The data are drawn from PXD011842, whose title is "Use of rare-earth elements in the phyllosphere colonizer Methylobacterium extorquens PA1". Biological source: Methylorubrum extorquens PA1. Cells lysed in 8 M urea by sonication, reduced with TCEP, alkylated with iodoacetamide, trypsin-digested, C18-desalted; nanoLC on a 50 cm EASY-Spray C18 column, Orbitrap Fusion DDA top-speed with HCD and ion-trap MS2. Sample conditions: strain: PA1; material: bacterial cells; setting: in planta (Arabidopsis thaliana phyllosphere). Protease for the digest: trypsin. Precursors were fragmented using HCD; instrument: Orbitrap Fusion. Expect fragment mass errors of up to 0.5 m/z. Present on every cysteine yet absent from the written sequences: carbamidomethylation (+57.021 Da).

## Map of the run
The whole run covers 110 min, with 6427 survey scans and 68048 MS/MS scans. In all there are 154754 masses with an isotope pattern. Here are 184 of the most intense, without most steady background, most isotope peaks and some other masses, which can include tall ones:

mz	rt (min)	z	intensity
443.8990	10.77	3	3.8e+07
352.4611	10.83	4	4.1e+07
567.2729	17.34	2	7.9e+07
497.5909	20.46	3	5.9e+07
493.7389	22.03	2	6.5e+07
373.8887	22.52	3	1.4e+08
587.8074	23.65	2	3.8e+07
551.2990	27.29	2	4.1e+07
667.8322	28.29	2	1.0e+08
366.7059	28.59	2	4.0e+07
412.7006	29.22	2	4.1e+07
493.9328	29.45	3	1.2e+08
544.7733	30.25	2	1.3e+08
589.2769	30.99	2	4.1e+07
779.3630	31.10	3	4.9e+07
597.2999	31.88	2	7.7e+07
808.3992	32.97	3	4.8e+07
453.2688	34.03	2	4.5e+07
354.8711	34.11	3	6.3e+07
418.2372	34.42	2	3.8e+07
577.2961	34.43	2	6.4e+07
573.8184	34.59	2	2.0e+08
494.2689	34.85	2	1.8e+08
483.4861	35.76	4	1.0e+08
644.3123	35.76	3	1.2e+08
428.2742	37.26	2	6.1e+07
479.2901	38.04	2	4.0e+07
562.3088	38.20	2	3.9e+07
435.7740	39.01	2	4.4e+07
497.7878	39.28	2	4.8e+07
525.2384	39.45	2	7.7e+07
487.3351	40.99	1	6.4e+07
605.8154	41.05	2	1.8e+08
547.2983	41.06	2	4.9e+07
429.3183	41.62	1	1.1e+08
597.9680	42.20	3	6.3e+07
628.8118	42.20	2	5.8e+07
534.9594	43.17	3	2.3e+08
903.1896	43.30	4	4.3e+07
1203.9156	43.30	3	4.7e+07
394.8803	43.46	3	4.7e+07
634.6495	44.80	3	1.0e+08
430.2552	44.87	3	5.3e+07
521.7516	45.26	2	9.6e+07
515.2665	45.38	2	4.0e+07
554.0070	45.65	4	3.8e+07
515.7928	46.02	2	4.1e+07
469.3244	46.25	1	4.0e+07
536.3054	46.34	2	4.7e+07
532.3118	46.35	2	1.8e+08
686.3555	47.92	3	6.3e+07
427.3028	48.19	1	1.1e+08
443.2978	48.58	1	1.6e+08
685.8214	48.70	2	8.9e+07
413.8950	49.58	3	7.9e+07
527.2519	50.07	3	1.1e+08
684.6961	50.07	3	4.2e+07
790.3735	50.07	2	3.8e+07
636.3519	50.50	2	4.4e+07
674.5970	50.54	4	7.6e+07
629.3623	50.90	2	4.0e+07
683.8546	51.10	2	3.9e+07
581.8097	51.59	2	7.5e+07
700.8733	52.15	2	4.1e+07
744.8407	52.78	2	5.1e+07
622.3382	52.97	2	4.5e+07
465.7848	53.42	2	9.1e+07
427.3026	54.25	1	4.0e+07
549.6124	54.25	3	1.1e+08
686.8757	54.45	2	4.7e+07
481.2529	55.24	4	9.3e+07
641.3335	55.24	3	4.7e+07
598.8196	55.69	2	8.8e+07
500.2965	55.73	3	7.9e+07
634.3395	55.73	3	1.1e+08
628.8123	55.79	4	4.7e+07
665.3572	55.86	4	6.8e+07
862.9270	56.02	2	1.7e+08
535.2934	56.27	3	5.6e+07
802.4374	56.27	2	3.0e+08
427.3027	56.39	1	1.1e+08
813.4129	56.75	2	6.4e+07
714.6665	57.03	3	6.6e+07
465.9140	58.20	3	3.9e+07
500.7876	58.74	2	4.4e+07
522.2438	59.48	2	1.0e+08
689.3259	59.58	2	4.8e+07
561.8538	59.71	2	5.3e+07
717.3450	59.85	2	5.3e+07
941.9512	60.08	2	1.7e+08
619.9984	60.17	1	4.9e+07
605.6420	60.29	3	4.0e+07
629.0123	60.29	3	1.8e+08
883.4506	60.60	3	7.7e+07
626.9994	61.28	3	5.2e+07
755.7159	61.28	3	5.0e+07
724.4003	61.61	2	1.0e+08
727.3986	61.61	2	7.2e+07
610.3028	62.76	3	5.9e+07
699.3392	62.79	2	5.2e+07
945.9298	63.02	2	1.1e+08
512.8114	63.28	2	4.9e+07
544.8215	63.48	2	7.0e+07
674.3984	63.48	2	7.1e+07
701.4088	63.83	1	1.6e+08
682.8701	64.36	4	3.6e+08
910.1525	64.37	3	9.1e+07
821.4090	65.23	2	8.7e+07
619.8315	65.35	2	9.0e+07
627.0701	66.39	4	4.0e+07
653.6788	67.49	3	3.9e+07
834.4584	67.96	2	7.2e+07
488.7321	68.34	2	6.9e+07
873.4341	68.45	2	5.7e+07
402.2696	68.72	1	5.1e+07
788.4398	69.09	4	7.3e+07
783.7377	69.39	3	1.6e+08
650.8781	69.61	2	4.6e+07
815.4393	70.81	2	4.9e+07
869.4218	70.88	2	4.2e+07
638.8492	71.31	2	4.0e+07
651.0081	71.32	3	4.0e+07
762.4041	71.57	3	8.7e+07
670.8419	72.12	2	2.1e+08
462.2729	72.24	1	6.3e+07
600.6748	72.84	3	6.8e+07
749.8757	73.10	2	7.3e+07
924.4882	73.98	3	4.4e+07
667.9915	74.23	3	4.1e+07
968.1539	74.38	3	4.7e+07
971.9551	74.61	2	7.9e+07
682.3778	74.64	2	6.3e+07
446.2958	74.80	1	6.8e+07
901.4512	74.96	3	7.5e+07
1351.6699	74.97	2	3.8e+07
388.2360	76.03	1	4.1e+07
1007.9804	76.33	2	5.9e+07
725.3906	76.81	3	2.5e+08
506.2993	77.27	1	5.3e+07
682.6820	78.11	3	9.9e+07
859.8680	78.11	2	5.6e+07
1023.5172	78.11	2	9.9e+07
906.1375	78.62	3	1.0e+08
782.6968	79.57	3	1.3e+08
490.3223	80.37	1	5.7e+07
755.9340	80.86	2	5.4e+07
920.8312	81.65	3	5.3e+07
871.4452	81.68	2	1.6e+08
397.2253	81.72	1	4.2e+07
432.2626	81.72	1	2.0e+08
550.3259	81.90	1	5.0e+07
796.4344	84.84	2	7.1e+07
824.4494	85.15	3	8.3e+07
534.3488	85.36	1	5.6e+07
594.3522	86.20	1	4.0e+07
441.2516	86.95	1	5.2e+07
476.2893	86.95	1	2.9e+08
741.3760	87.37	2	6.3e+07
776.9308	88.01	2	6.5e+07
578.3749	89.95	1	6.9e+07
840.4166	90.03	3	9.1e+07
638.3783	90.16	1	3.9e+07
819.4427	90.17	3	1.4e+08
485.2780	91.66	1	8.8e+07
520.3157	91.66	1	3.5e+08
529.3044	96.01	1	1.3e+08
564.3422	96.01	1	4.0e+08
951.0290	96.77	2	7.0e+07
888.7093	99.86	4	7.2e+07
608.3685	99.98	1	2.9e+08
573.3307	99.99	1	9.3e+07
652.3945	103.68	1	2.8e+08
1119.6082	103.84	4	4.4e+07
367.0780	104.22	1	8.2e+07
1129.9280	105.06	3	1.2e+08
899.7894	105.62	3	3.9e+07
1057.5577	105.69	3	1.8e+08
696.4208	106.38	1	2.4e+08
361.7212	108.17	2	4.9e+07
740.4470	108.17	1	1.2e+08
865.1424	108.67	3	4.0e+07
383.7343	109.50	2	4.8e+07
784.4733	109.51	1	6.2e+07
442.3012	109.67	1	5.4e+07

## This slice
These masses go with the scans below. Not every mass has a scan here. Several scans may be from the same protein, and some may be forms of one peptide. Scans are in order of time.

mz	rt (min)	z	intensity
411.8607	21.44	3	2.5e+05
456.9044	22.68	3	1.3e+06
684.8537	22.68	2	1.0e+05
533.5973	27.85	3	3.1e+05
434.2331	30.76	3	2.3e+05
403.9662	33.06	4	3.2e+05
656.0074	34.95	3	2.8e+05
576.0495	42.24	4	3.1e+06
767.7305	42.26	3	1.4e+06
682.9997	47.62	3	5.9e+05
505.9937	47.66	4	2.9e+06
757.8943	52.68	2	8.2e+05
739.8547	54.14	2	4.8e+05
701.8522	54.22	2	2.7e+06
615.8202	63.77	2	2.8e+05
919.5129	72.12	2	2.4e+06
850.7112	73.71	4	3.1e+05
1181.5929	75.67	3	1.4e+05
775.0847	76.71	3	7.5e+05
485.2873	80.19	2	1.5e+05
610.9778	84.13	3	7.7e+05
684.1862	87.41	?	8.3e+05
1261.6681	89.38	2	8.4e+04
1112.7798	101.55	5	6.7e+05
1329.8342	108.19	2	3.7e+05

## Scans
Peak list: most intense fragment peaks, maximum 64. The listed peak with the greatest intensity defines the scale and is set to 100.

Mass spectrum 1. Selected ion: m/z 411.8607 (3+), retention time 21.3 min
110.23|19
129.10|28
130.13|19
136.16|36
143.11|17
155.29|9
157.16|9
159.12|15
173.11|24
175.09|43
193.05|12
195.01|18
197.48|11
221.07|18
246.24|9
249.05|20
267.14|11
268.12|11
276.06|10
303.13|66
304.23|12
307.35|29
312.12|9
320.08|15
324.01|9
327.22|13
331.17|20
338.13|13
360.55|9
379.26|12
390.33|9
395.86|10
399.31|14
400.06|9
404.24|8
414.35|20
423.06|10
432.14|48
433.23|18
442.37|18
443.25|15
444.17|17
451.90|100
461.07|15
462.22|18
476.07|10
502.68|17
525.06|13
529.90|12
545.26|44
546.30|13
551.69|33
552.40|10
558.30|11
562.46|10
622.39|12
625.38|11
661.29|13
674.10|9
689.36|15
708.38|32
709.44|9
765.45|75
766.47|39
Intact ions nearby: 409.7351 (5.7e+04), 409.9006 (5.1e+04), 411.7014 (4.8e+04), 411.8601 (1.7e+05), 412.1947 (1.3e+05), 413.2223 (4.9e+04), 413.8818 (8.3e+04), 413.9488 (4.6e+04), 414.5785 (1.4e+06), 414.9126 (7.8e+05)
Labelled peaks:
m/z 451.90: y8²⁺
m/z 765.45: y7
m/z 303.13: y3
m/z 432.14: y4
m/z 545.26: y5
m/z 175.09: y1
m/z 766.47: y7+i
m/z 136.16: Imm-Y
m/z 551.69: y10²⁺
m/z 708.38: y6
m/z 433.23: y4+i
m/z 546.30: y5+i
m/z 709.44: y6+i
m/z 246.24: y2
Candidate: MAEHGYLEGAR (confidence 0.99)

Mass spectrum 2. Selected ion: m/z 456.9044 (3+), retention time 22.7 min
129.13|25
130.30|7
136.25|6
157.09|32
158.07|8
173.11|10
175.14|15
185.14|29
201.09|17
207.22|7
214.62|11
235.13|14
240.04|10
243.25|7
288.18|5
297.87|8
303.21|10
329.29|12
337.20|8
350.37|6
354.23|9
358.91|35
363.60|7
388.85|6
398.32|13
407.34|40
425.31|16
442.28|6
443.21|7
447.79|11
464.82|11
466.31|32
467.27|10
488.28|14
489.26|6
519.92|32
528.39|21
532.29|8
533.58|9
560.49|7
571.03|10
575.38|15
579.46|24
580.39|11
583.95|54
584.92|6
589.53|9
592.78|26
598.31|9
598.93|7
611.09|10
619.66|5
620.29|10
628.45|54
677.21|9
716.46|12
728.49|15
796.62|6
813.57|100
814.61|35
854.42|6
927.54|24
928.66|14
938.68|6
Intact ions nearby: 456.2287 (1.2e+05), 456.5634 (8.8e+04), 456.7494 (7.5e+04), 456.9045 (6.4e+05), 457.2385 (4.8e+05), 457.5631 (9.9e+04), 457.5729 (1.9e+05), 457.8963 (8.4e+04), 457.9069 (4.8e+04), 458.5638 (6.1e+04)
Labelled peaks:
m/z 813.57: y6
m/z 628.45: y10²⁺
m/z 583.95: y9-H2O²⁺
m/z 407.34: y6²⁺
m/z 814.61: y6+i
m/z 358.91: y5²⁺
m/z 157.09: y1-H2O or a2
m/z 466.31: y3
m/z 185.14: b2
m/z 592.78: y9²⁺
m/z 579.46: y4
m/z 927.54: y7
m/z 528.39: y8²⁺
m/z 425.31: b4-NH3
m/z 175.14: y1
m/z 928.66: y7+i
m/z 716.46: y5
m/z 580.39: y4+i
m/z 303.21: y2
m/z 467.27: y3+i
m/z 443.21: b8-H2O²⁺
m/z 136.25: Imm-Y
m/z 442.28: b4
Candidate: IAEQNPHLYQR (confidence 0.99)

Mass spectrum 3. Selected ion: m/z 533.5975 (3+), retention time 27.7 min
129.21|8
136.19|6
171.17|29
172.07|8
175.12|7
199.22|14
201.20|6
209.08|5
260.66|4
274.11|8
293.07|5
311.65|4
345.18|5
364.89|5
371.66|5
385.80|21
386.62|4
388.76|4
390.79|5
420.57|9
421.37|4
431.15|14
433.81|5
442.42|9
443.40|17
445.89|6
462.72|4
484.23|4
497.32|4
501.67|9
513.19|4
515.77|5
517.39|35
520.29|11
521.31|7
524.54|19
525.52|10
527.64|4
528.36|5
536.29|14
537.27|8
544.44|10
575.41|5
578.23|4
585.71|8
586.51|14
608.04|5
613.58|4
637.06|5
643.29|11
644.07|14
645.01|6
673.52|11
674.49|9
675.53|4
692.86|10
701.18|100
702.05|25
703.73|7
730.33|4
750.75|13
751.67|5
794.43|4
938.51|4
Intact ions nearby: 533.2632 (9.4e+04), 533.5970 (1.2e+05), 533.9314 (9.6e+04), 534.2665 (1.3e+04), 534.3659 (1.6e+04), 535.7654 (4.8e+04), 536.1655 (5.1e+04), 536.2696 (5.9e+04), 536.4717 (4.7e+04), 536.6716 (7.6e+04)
Labelled peaks:
m/z 701.18: y13²⁺
m/z 171.17: a2
m/z 385.80: y7²⁺
m/z 443.40: y8²⁺
m/z 536.29: y10²⁺
m/z 199.22: b2
m/z 750.75: y14²⁺
m/z 643.29: y12²⁺
m/z 274.11: y2
m/z 585.71: y11²⁺
m/z 175.12: y1
m/z 528.36: b5
Candidate: VVDDVADDGGPREVR (confidence 0.99)

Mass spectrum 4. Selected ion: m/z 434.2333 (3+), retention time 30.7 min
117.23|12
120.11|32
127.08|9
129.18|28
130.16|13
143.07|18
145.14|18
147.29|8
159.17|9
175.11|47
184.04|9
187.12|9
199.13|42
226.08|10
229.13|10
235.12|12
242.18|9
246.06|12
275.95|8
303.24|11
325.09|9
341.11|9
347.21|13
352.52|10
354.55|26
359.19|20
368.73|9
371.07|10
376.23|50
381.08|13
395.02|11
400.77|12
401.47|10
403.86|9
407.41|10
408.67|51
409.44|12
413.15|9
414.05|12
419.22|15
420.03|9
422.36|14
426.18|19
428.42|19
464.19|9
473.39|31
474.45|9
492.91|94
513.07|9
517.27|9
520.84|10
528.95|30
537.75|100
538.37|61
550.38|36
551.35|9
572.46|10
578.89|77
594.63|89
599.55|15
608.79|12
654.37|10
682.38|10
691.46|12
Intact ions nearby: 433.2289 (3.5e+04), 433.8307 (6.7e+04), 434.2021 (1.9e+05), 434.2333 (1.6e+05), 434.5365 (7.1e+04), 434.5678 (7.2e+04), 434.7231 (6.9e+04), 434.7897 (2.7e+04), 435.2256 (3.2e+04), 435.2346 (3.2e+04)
Labelled peaks:
m/z 537.75: y9²⁺
m/z 594.63: y10²⁺
m/z 408.67: y7²⁺
m/z 175.11: y1
m/z 199.13: a2
m/z 473.39: y8²⁺
m/z 359.19: y3
m/z 428.42: precursor-H2O³⁺
m/z 246.06: y2
Candidate: LLEEGREDLAR (confidence 0.99)

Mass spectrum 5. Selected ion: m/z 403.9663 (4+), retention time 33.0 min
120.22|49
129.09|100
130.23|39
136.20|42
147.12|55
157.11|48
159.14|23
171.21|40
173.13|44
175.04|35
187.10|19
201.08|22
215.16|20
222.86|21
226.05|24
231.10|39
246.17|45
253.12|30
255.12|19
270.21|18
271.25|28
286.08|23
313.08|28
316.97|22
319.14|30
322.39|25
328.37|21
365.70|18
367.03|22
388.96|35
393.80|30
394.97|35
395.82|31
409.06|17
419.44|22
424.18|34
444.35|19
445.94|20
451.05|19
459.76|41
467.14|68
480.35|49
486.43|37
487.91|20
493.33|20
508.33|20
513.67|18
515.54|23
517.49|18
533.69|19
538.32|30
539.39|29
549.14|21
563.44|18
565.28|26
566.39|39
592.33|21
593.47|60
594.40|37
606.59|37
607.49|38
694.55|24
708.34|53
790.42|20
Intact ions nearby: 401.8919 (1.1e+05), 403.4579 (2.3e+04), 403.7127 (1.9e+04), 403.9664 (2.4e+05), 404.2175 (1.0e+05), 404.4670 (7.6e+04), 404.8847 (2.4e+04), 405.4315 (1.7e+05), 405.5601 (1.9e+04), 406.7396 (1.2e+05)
Labelled peaks:
m/z 129.09: a1 or y1-H2O
m/z 467.14: b4
m/z 147.12: y1
m/z 157.11: b1
m/z 246.17: y2
m/z 136.20: Imm-Y
m/z 459.76: y7²⁺
m/z 486.43: y12³⁺
m/z 538.32: y4
m/z 313.08: b2
m/z 790.42: y6
m/z 517.49: y8²⁺
Candidate: (carb)-LRPGIDKHDYEVK (confidence 0.70)

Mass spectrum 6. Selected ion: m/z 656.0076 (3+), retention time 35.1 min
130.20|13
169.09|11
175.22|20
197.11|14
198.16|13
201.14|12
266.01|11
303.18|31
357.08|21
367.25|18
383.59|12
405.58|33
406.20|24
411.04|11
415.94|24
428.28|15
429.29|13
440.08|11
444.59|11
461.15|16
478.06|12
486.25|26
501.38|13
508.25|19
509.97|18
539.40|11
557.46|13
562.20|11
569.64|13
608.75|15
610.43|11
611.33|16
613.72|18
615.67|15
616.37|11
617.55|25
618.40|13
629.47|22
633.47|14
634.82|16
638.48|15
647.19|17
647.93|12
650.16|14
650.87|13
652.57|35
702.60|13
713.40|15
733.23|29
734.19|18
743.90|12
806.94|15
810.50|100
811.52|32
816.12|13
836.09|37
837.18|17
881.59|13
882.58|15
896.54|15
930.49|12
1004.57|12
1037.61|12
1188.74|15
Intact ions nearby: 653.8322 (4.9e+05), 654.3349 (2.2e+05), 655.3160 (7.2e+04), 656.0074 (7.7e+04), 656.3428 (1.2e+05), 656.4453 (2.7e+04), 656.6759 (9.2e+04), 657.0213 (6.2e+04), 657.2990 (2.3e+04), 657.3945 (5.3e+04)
Labelled peaks:
m/z 810.50: y7
m/z 405.58: y7²⁺
m/z 811.52: y7+i
m/z 303.18: y2
m/z 733.23: b7
m/z 486.25: b5-NH3
m/z 617.55: y11²⁺
m/z 175.22: y1
m/z 734.19: b7+i
m/z 896.54: b17²⁺
m/z 713.40: y6
m/z 650.16: precursor-H2O³⁺
m/z 501.38: y4-H2O
m/z 1037.61: y9
m/z 616.37: y5
Candidate: M(ox)QGAVTEPVVQPPPTDKR (confidence 0.90)

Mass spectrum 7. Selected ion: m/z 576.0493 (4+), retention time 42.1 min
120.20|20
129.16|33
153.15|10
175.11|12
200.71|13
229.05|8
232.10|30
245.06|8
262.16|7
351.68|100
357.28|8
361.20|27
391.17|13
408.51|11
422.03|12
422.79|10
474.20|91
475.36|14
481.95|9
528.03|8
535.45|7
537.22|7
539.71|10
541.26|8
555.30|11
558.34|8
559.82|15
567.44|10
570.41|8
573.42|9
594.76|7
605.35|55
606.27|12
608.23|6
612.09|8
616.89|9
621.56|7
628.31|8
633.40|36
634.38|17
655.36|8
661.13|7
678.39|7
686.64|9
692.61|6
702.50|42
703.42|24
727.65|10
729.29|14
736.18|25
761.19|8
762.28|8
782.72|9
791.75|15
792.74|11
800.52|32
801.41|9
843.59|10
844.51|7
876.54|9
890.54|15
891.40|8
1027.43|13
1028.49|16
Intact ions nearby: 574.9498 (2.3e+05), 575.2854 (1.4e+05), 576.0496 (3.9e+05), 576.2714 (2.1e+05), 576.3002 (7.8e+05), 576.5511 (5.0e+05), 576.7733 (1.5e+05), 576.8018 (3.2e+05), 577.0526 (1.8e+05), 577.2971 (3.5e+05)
Labelled peaks:
m/z 351.68: y6²⁺
m/z 474.20: y4
m/z 605.35: y5
m/z 702.50: y6
m/z 800.52: b14²⁺
m/z 232.10: y2
m/z 361.20: y3
m/z 736.18: b13²⁺
m/z 703.42: y6+i
m/z 475.36: y4+i
m/z 1027.43: b9
m/z 175.11: y1
m/z 606.27: y5+i
m/z 843.59: b7
m/z 558.34: a5
m/z 628.31: b11²⁺
m/z 844.51: b7+i
m/z 692.61: b12²⁺
Candidate: VKQETQEIAKVESEPMLEGR (confidence 0.99)

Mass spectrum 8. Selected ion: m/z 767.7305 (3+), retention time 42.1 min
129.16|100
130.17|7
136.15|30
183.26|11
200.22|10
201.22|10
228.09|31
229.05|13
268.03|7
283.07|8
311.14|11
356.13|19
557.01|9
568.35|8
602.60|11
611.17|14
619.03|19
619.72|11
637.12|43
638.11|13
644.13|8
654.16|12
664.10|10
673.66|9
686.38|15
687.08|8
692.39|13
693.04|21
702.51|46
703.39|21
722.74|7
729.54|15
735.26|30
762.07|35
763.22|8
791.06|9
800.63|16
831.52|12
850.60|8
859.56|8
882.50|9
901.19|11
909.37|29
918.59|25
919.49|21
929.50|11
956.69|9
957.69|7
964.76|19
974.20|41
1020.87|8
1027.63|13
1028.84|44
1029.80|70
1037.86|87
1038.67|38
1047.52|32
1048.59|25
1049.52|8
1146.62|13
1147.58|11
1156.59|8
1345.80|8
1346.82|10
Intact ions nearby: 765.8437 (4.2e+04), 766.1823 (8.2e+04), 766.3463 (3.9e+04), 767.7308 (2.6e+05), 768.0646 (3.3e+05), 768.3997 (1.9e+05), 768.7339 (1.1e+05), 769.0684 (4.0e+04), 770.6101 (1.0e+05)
The same neutral mass as scan 7, at another charge and at about the same time. Shared peaks include that scan's b9, b14²⁺ and y6.
Labelled peaks:
m/z 1037.86: y18²⁺
m/z 702.51: y6
m/z 762.07: precursor-H2O³⁺
m/z 1047.52: y9
m/z 228.09: b2
m/z 909.37: y16²⁺
m/z 1048.59: y9+i
m/z 918.59: y8
m/z 703.39: y6+i
m/z 356.13: b3
m/z 964.76: y17-H2O²⁺
m/z 619.03: b11-H2O²⁺
m/z 800.63: b14²⁺
m/z 1146.62: y10
m/z 1027.63: b9
m/z 692.39: b12²⁺ or y18³⁺
m/z 831.52: y7
m/z 1147.58: y10+i
m/z 200.22: a2
m/z 673.66: y12²⁺
m/z 956.69: b8
m/z 568.35: b5-H2O
m/z 1345.80: y12
Candidate: VKQETQEIAKVESEPMLEGR (confidence 0.99)

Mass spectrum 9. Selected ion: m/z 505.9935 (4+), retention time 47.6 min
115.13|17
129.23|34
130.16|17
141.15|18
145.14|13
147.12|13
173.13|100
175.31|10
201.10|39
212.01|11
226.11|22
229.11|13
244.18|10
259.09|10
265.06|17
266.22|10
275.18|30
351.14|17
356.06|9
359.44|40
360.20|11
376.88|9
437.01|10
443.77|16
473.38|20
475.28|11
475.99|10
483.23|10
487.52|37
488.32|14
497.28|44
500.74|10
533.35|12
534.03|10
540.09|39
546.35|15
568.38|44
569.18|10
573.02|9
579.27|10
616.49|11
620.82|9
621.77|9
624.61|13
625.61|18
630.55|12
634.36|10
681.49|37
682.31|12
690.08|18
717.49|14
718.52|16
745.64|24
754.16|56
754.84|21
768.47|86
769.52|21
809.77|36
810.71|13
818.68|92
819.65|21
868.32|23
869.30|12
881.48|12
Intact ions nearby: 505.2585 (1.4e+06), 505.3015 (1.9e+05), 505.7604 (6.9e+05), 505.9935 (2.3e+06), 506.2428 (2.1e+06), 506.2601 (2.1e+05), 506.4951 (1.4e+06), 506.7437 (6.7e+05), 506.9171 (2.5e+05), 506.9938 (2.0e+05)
Labelled peaks: no assignments
Candidate: none found

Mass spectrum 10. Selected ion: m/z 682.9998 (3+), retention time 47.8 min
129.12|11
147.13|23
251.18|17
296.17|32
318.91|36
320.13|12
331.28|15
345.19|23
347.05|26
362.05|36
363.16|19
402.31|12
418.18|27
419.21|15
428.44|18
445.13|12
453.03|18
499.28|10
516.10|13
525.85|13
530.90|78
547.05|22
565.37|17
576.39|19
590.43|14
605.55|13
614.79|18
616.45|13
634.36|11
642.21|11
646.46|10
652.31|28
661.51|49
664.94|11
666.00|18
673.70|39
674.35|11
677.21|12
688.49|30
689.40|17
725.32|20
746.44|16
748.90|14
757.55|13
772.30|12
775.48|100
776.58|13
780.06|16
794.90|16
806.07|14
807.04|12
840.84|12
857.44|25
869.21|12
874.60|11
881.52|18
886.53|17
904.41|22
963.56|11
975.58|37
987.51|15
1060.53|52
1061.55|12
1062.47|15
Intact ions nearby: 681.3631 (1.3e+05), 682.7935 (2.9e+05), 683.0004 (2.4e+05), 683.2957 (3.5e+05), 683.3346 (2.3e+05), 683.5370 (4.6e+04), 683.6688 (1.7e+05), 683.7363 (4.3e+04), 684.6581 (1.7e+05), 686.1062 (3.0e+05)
Labelled peaks: no assignments
Candidate: no peptide assigned

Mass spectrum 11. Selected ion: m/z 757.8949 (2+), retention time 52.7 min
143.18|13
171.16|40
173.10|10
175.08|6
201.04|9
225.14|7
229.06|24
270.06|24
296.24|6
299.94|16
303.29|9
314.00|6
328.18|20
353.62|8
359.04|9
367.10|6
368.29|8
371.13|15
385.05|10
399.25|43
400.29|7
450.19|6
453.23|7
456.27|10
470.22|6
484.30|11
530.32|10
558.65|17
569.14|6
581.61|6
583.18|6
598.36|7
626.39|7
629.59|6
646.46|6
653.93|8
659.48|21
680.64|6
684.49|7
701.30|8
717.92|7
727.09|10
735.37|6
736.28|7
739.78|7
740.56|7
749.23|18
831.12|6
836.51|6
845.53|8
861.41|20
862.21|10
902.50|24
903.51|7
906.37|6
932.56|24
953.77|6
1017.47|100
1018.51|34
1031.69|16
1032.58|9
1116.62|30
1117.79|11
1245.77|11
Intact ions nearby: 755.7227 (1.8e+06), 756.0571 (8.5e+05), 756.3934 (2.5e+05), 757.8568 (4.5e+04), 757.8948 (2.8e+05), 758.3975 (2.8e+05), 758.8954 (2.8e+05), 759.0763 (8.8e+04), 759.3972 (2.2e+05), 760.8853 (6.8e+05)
Labelled peaks:
m/z 229.06: y2-NH3
m/z 932.56: y9
m/z 861.41: y8
m/z 749.23: precursor-H2O²⁺
m/z 1031.69: y10
m/z 484.30: b5
m/z 862.21: y8+i
m/z 385.05: b4
m/z 456.27: a5 or y4-H2O
m/z 1032.58: y10+i
m/z 359.04: y3
m/z 225.14: b2-H2O
m/z 626.39: a7
m/z 646.46: y6
m/z 367.10: b4-H2O
m/z 296.24: b3-H2O
m/z 583.18: b6
m/z 175.08: y1
m/z 314.00: b3
Candidate: ELAAVVASQDGDIAR (confidence 0.99)

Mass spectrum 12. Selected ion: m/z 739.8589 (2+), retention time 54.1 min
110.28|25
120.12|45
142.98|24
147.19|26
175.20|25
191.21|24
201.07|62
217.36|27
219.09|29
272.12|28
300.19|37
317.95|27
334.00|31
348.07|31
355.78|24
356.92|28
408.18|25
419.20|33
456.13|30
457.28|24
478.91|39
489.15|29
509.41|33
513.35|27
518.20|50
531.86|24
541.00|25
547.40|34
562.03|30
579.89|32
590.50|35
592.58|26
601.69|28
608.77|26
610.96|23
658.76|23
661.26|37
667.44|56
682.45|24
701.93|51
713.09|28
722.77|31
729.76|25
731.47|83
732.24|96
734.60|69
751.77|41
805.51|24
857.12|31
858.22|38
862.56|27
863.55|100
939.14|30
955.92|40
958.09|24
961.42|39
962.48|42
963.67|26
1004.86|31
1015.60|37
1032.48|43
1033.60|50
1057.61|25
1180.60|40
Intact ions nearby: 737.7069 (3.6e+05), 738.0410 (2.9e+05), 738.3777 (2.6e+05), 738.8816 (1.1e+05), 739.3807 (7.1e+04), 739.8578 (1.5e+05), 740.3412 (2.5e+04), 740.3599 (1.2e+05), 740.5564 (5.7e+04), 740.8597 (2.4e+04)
Labelled peaks:
m/z 201.07: b2
m/z 518.20: b5
m/z 120.12: Imm-F
m/z 1032.48: y9
m/z 961.42: y8
m/z 300.19: b3
m/z 590.50: y10²⁺
m/z 419.20: a4
m/z 489.15: y4
m/z 272.12: a3
m/z 175.20: y1
Candidate: EAVFAVMQNNAER (confidence 0.99)

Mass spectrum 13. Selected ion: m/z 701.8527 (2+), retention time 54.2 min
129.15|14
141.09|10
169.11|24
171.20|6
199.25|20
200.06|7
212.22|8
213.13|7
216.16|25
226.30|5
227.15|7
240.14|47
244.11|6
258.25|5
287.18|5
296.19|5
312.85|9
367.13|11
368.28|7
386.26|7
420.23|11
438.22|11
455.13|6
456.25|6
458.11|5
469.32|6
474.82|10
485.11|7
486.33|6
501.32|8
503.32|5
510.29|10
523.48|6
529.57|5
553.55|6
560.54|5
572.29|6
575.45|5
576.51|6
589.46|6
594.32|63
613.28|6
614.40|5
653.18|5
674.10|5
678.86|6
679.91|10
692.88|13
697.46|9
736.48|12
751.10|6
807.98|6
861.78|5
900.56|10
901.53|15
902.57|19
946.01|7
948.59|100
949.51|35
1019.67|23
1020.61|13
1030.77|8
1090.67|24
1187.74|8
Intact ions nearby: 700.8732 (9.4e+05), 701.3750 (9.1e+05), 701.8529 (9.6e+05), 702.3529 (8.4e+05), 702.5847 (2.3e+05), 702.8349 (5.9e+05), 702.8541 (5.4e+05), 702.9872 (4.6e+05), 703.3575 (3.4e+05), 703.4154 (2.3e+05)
Labelled peaks:
m/z 948.59: y8
m/z 594.32: y11²⁺
m/z 949.51: y8+i
m/z 216.16: b2
m/z 1090.67: y10
m/z 1019.67: y9
m/z 199.25: b2-NH3
m/z 692.88: precursor-H2O²⁺
m/z 1020.61: y9+i
m/z 736.48: y6
m/z 438.22: b5-NH3
m/z 367.13: b4-NH3
m/z 510.29: y9²⁺
m/z 474.82: y8²⁺
m/z 501.32: y9-H2O²⁺
m/z 1187.74: y11
m/z 572.29: y5-NH3
m/z 589.46: y5
m/z 296.19: b3-NH3
Candidate: TNPAAPDFETIAR (confidence 0.99)

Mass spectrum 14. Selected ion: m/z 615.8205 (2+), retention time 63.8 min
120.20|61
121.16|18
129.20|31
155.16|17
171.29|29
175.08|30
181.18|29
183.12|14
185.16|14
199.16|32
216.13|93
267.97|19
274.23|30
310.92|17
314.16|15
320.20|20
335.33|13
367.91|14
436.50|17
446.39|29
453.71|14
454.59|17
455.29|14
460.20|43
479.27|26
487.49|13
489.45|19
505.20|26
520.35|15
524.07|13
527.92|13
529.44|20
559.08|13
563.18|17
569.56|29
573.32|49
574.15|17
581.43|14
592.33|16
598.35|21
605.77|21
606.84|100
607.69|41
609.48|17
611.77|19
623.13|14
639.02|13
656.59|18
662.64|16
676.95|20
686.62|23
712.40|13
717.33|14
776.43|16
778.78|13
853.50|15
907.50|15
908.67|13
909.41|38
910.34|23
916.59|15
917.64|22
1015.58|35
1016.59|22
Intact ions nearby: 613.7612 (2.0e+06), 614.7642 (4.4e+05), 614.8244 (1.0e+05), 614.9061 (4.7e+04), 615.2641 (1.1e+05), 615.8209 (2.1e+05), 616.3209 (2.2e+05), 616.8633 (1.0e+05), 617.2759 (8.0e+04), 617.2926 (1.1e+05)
Labelled peaks:
m/z 606.84: precursor-H2O²⁺
m/z 216.13: b2
m/z 573.32: y5
m/z 460.20: y4
m/z 1015.58: y9
m/z 199.16: b2-NH3
m/z 175.08: y1
m/z 274.23: y2
m/z 1016.59: y9+i
m/z 574.15: y5+i
m/z 916.59: y8
Candidate: SQVDDLLGEVR (confidence 0.99)

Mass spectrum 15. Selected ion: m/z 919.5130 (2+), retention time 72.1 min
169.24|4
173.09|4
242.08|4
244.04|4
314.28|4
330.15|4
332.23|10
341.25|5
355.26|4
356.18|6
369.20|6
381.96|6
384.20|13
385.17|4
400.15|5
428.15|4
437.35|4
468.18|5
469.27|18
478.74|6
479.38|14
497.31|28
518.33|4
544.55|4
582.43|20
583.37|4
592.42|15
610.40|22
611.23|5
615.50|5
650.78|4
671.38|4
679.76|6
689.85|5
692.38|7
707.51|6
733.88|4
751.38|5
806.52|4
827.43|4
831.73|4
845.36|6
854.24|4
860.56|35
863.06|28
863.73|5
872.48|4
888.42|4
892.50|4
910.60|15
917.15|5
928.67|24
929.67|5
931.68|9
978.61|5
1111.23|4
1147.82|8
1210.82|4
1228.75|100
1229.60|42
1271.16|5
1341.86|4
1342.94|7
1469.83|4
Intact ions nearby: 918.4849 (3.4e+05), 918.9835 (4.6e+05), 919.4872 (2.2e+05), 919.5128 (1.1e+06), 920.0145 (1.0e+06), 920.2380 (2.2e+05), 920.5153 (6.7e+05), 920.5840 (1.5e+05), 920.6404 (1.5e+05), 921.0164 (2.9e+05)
Labelled peaks:
m/z 1228.75: y12
m/z 1229.60: y12+i
m/z 860.56: y8
m/z 497.31: b6
m/z 863.06: y18²⁺
m/z 610.40: b7
m/z 582.43: a7
m/z 469.27: a6
m/z 592.42: b7-H2O
m/z 910.60: precursor-H2O²⁺
m/z 479.38: b6-H2O
m/z 931.68: y9
m/z 692.38: y6
m/z 707.51: b8
m/z 369.20: b4
m/z 978.61: b11
m/z 341.25: a4
m/z 611.23: b7+i
m/z 437.35: y3
m/z 1469.83: y15
m/z 1341.86: y13
Candidate: IPGTGALPSLAPAPGTYVR (confidence 0.99)

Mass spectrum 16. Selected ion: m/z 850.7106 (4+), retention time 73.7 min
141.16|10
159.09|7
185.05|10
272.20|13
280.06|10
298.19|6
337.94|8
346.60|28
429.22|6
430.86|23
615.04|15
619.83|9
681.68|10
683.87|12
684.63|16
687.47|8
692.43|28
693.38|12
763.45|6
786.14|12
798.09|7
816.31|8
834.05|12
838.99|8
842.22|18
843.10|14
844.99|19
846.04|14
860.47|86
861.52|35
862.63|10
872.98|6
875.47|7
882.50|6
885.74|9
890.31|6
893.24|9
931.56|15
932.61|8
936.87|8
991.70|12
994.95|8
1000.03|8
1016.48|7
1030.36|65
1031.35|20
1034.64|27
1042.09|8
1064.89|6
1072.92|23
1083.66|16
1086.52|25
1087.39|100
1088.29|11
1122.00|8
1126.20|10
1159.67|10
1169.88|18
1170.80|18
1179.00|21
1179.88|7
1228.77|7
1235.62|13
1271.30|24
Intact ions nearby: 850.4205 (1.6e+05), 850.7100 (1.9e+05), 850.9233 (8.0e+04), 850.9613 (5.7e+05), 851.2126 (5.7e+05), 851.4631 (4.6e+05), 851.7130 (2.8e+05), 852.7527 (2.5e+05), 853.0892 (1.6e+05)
Compared with scan 15, the neutral mass is about 1561.80 Da heavier. Recurring here: that scan's y6, y8, y9 and y12.
Labelled peaks:
m/z 860.47: y8
m/z 1030.36: b19²⁺
m/z 861.52: y8+i
m/z 692.43: y6
m/z 1034.64: y30³⁺
m/z 1086.52: b20²⁺
m/z 430.86: y8²⁺
m/z 1179.00: b22²⁺
m/z 1169.88: b22-H2O²⁺
m/z 615.04: y12²⁺
m/z 931.56: y9
m/z 1235.62: b23²⁺
m/z 272.20: a2
m/z 693.38: y6+i
m/z 786.14: y16²⁺
m/z 1126.20: b21-H2O²⁺
m/z 619.83: b10²⁺
m/z 687.47: b19³⁺
m/z 932.61: y9+i
m/z 994.95: b18²⁺
m/z 1228.77: y12
m/z 298.19: y5²⁺
m/z 763.45: y7
m/z 429.22: b3
Candidate: WLEEQAPERVPARIPGTGALPSLAPAPGTYVR (confidence 0.90)

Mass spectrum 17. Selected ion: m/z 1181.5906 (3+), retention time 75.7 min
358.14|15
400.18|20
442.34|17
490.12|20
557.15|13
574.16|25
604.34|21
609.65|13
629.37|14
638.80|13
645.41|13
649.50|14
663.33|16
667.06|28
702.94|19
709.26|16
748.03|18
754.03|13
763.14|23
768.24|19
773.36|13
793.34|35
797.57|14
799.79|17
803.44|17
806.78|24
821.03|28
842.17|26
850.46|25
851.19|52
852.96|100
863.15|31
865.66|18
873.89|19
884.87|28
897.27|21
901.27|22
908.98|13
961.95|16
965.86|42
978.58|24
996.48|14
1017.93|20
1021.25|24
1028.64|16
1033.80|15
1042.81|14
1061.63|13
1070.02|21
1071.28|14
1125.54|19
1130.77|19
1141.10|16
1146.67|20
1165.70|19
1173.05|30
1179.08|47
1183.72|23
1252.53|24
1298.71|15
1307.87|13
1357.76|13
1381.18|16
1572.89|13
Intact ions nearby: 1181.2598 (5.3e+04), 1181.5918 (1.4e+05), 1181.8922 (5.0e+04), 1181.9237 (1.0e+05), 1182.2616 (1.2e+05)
Labelled peaks:
m/z 852.96: y16²⁺
m/z 965.86: y18²⁺
m/z 863.15: b18²⁺
m/z 1252.53: y11
m/z 806.78: b17²⁺
m/z 1130.77: b11
m/z 358.14: b4
m/z 1298.71: b13
m/z 797.57: b17-H2O²⁺
m/z 629.37: b7
m/z 996.48: y8
Candidate: QSAAASLKPFEPAGQGALLPGANLQGASEIDEM(ox)TR isolated at M+1 (confidence 0.55)

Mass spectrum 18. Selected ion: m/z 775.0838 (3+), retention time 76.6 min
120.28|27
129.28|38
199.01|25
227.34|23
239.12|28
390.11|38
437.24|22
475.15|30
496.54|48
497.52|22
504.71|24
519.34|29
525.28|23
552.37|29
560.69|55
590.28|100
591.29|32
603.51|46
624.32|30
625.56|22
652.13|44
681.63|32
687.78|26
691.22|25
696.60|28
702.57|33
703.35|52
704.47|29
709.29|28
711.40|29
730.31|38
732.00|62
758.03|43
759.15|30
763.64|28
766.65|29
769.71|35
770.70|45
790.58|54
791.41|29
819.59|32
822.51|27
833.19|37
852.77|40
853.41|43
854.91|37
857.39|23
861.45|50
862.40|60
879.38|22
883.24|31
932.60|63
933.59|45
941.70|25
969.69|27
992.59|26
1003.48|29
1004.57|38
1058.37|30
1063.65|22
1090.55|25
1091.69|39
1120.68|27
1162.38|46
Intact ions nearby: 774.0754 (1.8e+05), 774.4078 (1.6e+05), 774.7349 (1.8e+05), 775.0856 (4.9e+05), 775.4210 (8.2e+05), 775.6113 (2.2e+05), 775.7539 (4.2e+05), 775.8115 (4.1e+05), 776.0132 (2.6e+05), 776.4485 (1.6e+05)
Labelled peaks:
m/z 590.28: y6
m/z 932.60: y10
m/z 732.00: b17²⁺
m/z 560.69: b13²⁺
m/z 790.58: y8
m/z 703.35: y7
m/z 861.45: y9
m/z 933.59: y10+i
m/z 390.11: y4
m/z 591.29: y6+i
m/z 519.34: y5
m/z 704.47: y7+i
m/z 791.41: y8+i
m/z 1003.48: y11
m/z 696.60: b16²⁺
m/z 822.51: b9
m/z 1120.68: b13
m/z 992.59: b11
m/z 1090.55: y12
m/z 1063.65: b12
m/z 879.38: b10
Candidate: TGTVHVVGAGLAGLSAAASLAEAGSR (confidence 0.99)

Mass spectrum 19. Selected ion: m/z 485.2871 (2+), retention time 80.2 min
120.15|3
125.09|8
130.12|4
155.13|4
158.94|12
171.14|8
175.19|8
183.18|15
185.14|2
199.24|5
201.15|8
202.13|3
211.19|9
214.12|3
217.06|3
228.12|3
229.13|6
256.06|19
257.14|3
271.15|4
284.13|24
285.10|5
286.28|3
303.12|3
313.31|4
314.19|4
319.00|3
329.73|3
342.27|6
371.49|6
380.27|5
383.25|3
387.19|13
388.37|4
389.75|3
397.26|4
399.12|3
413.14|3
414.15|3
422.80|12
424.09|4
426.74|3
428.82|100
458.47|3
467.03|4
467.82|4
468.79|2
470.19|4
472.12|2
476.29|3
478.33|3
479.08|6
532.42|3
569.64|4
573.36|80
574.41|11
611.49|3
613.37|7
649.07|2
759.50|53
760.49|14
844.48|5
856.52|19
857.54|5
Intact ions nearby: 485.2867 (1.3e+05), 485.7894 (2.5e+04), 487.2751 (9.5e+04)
Labelled peaks:
m/z 428.82: y6²⁺
m/z 573.36: y4
m/z 759.50: y5
m/z 856.52: y6
m/z 183.18: a2
m/z 760.49: y5+i
m/z 387.19: y3
m/z 158.94: Imm-W
m/z 574.41: y4+i
m/z 211.19: b2
m/z 175.19: y1
m/z 857.54: y6+i
m/z 397.26: b3
m/z 388.37: y3+i
Candidate: LPWWVLR (confidence 0.98)

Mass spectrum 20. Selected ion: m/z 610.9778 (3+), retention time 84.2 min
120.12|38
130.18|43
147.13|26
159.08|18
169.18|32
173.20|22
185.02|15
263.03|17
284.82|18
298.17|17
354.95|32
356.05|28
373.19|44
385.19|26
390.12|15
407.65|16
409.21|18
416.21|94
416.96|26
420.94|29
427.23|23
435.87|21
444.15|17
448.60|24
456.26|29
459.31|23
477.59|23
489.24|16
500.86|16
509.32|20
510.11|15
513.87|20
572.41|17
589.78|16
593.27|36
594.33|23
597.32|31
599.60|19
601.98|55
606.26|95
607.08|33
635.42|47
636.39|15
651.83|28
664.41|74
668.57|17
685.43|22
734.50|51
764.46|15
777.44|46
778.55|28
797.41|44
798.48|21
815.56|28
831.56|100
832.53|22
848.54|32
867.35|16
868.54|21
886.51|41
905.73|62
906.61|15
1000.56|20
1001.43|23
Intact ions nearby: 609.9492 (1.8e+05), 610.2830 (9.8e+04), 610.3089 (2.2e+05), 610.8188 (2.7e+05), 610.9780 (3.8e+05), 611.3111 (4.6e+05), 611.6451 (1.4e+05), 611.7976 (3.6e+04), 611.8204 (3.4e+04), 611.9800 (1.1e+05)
Labelled peaks:
m/z 831.56: y7
m/z 734.50: y6
m/z 635.42: y5
m/z 797.41: b7-H2O
m/z 373.19: y3
m/z 886.51: b8
m/z 120.12: Imm-F
m/z 815.56: b7
m/z 147.13: y1
m/z 427.23: b4
m/z 832.53: y7+i
m/z 798.48: b7-H2O+i
m/z 1000.56: b9
m/z 409.21: b4-H2O
m/z 159.08: Imm-W
m/z 444.15: b8²⁺
m/z 500.86: b9²⁺
m/z 636.39: y5+i
Candidate: FAHADWSANPVFDLIK (confidence 0.99)

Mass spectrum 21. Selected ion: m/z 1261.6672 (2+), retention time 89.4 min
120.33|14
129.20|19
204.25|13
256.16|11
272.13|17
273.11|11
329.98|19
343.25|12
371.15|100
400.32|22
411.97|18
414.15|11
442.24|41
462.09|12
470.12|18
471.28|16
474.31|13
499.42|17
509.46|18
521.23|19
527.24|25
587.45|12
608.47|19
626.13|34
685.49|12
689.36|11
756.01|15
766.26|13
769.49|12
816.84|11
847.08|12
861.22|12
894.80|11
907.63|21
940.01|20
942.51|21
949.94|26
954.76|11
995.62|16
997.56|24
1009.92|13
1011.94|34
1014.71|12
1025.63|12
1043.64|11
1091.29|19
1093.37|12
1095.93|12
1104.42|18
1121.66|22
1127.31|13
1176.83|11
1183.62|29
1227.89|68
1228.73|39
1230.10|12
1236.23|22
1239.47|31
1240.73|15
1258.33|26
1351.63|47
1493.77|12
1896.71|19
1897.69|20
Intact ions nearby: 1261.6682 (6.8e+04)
Labelled peaks:
m/z 1227.89: y12
m/z 1228.73: y12+i
m/z 626.13: b7
m/z 1183.62: y24²⁺
m/z 527.24: b6
m/z 400.32: y4
m/z 608.47: b7-H2O
m/z 129.20: a2
m/z 272.13: y2
m/z 120.33: Imm-F
m/z 343.25: y3
Candidate: GVPSADVPGTVTTLPGEIVFNAGAPR (confidence 0.90)

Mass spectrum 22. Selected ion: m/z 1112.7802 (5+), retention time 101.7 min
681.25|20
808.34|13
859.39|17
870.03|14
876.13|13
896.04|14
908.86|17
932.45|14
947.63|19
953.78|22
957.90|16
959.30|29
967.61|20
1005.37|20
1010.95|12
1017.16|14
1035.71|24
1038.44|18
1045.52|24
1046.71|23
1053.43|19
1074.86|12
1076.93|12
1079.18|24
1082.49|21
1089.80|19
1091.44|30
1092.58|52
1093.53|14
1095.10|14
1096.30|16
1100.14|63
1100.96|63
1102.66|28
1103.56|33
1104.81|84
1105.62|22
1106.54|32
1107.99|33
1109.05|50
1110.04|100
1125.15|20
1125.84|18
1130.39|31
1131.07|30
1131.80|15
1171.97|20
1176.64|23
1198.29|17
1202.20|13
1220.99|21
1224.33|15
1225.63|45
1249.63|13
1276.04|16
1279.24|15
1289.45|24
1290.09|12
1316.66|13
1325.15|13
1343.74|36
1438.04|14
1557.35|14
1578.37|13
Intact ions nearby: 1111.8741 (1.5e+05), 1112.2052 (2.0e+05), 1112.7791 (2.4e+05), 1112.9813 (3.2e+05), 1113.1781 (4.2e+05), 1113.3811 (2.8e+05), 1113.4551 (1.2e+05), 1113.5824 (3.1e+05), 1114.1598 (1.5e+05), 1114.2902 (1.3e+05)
Labelled peaks: no assignments
Candidate: none found

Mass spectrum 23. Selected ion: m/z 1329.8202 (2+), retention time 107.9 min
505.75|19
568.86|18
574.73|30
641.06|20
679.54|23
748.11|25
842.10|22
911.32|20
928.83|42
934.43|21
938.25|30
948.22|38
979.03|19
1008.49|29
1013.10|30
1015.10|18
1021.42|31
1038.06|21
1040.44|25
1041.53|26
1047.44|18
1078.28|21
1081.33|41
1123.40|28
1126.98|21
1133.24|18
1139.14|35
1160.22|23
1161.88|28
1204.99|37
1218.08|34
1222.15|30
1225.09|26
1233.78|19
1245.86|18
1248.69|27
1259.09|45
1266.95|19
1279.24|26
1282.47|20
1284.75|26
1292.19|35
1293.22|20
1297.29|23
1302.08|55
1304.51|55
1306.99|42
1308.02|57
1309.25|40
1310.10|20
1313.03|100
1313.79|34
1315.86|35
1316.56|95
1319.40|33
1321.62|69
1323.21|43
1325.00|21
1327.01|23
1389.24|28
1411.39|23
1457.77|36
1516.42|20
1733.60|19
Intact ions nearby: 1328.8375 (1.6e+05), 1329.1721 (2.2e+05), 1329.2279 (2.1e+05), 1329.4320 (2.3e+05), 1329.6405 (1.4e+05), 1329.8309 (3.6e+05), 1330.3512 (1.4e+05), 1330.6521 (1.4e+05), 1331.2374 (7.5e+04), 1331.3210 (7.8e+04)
Labelled peaks: no assignments
Candidate: unidentified

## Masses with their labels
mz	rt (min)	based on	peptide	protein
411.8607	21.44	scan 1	MAEHGYLEGAR	phaC
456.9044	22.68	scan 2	IAEQNPHLYQR	ihfB
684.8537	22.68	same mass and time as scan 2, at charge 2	IAEQNPHLYQR	ihfB
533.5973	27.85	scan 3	VVDDVADDGGPREVR	Putative phytoene synthase (A0A2N9ATM4)
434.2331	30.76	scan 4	LLEEGREDLAR	hpnE
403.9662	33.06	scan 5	(carb)-LRPGIDKHDYEVK (uncertain)	infC, if the peptide is right
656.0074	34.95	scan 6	M(ox)QGAVTEPVVQPPPTDKR	phaC
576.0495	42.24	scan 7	VKQETQEIAKVESEPMLEGR	infC
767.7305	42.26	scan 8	VKQETQEIAKVESEPMLEGR	infC
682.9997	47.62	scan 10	unknown	-
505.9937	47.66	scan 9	unknown	-
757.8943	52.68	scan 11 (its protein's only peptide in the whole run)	ELAAVVASQDGDIAR	EAL domain-containing protein (A0AAX3WGE2) (rests on one peptide)
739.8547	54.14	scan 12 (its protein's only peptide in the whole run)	EAVFAVMQNNAER	kup (rests on one peptide)
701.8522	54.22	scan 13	TNPAAPDFETIAR	phaC
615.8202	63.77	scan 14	SQVDDLLGEVR	uvrB
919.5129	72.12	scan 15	IPGTGALPSLAPAPGTYVR	phaC
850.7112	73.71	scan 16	WLEEQAPERVPARIPGTGALPSLAPAPGTYVR	phaC
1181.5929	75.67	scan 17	QSAAASLKPFEPAGQGALLPGANLQGASEIDEM(ox)TR isolated at M+1 (uncertain)	phaC, if the peptide is right
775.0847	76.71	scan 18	TGTVHVVGAGLAGLSAAASLAEAGSR	hpnE
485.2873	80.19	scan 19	LPWWVLR	hpnE
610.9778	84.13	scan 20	FAHADWSANPVFDLIK	phaC
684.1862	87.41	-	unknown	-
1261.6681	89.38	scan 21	GVPSADVPGTVTTLPGEIVFNAGAPR	ureB
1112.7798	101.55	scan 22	unknown	-
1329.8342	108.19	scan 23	unknown	-

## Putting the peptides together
- Scans 1, 6, 13, 15, 16 and 20: 6 peptides of Poly(3-hydroxyalkanoate) polymerase (phaC, P52070, Methylorubrum extorquens). These scans cover residues 6-18, 101-134, 396-406 and 571-602 of its 605 residues. Scan 17 may belong here too.
- Scans 4, 18 and 19: 3 peptides of Hydroxysqualene dehydroxylase HpnE (hpnE, A0AAX3WMP7, Methylorubrum extorquens). These scans cover residues 2-27, 109-115 and 330-340 of its 433 residues.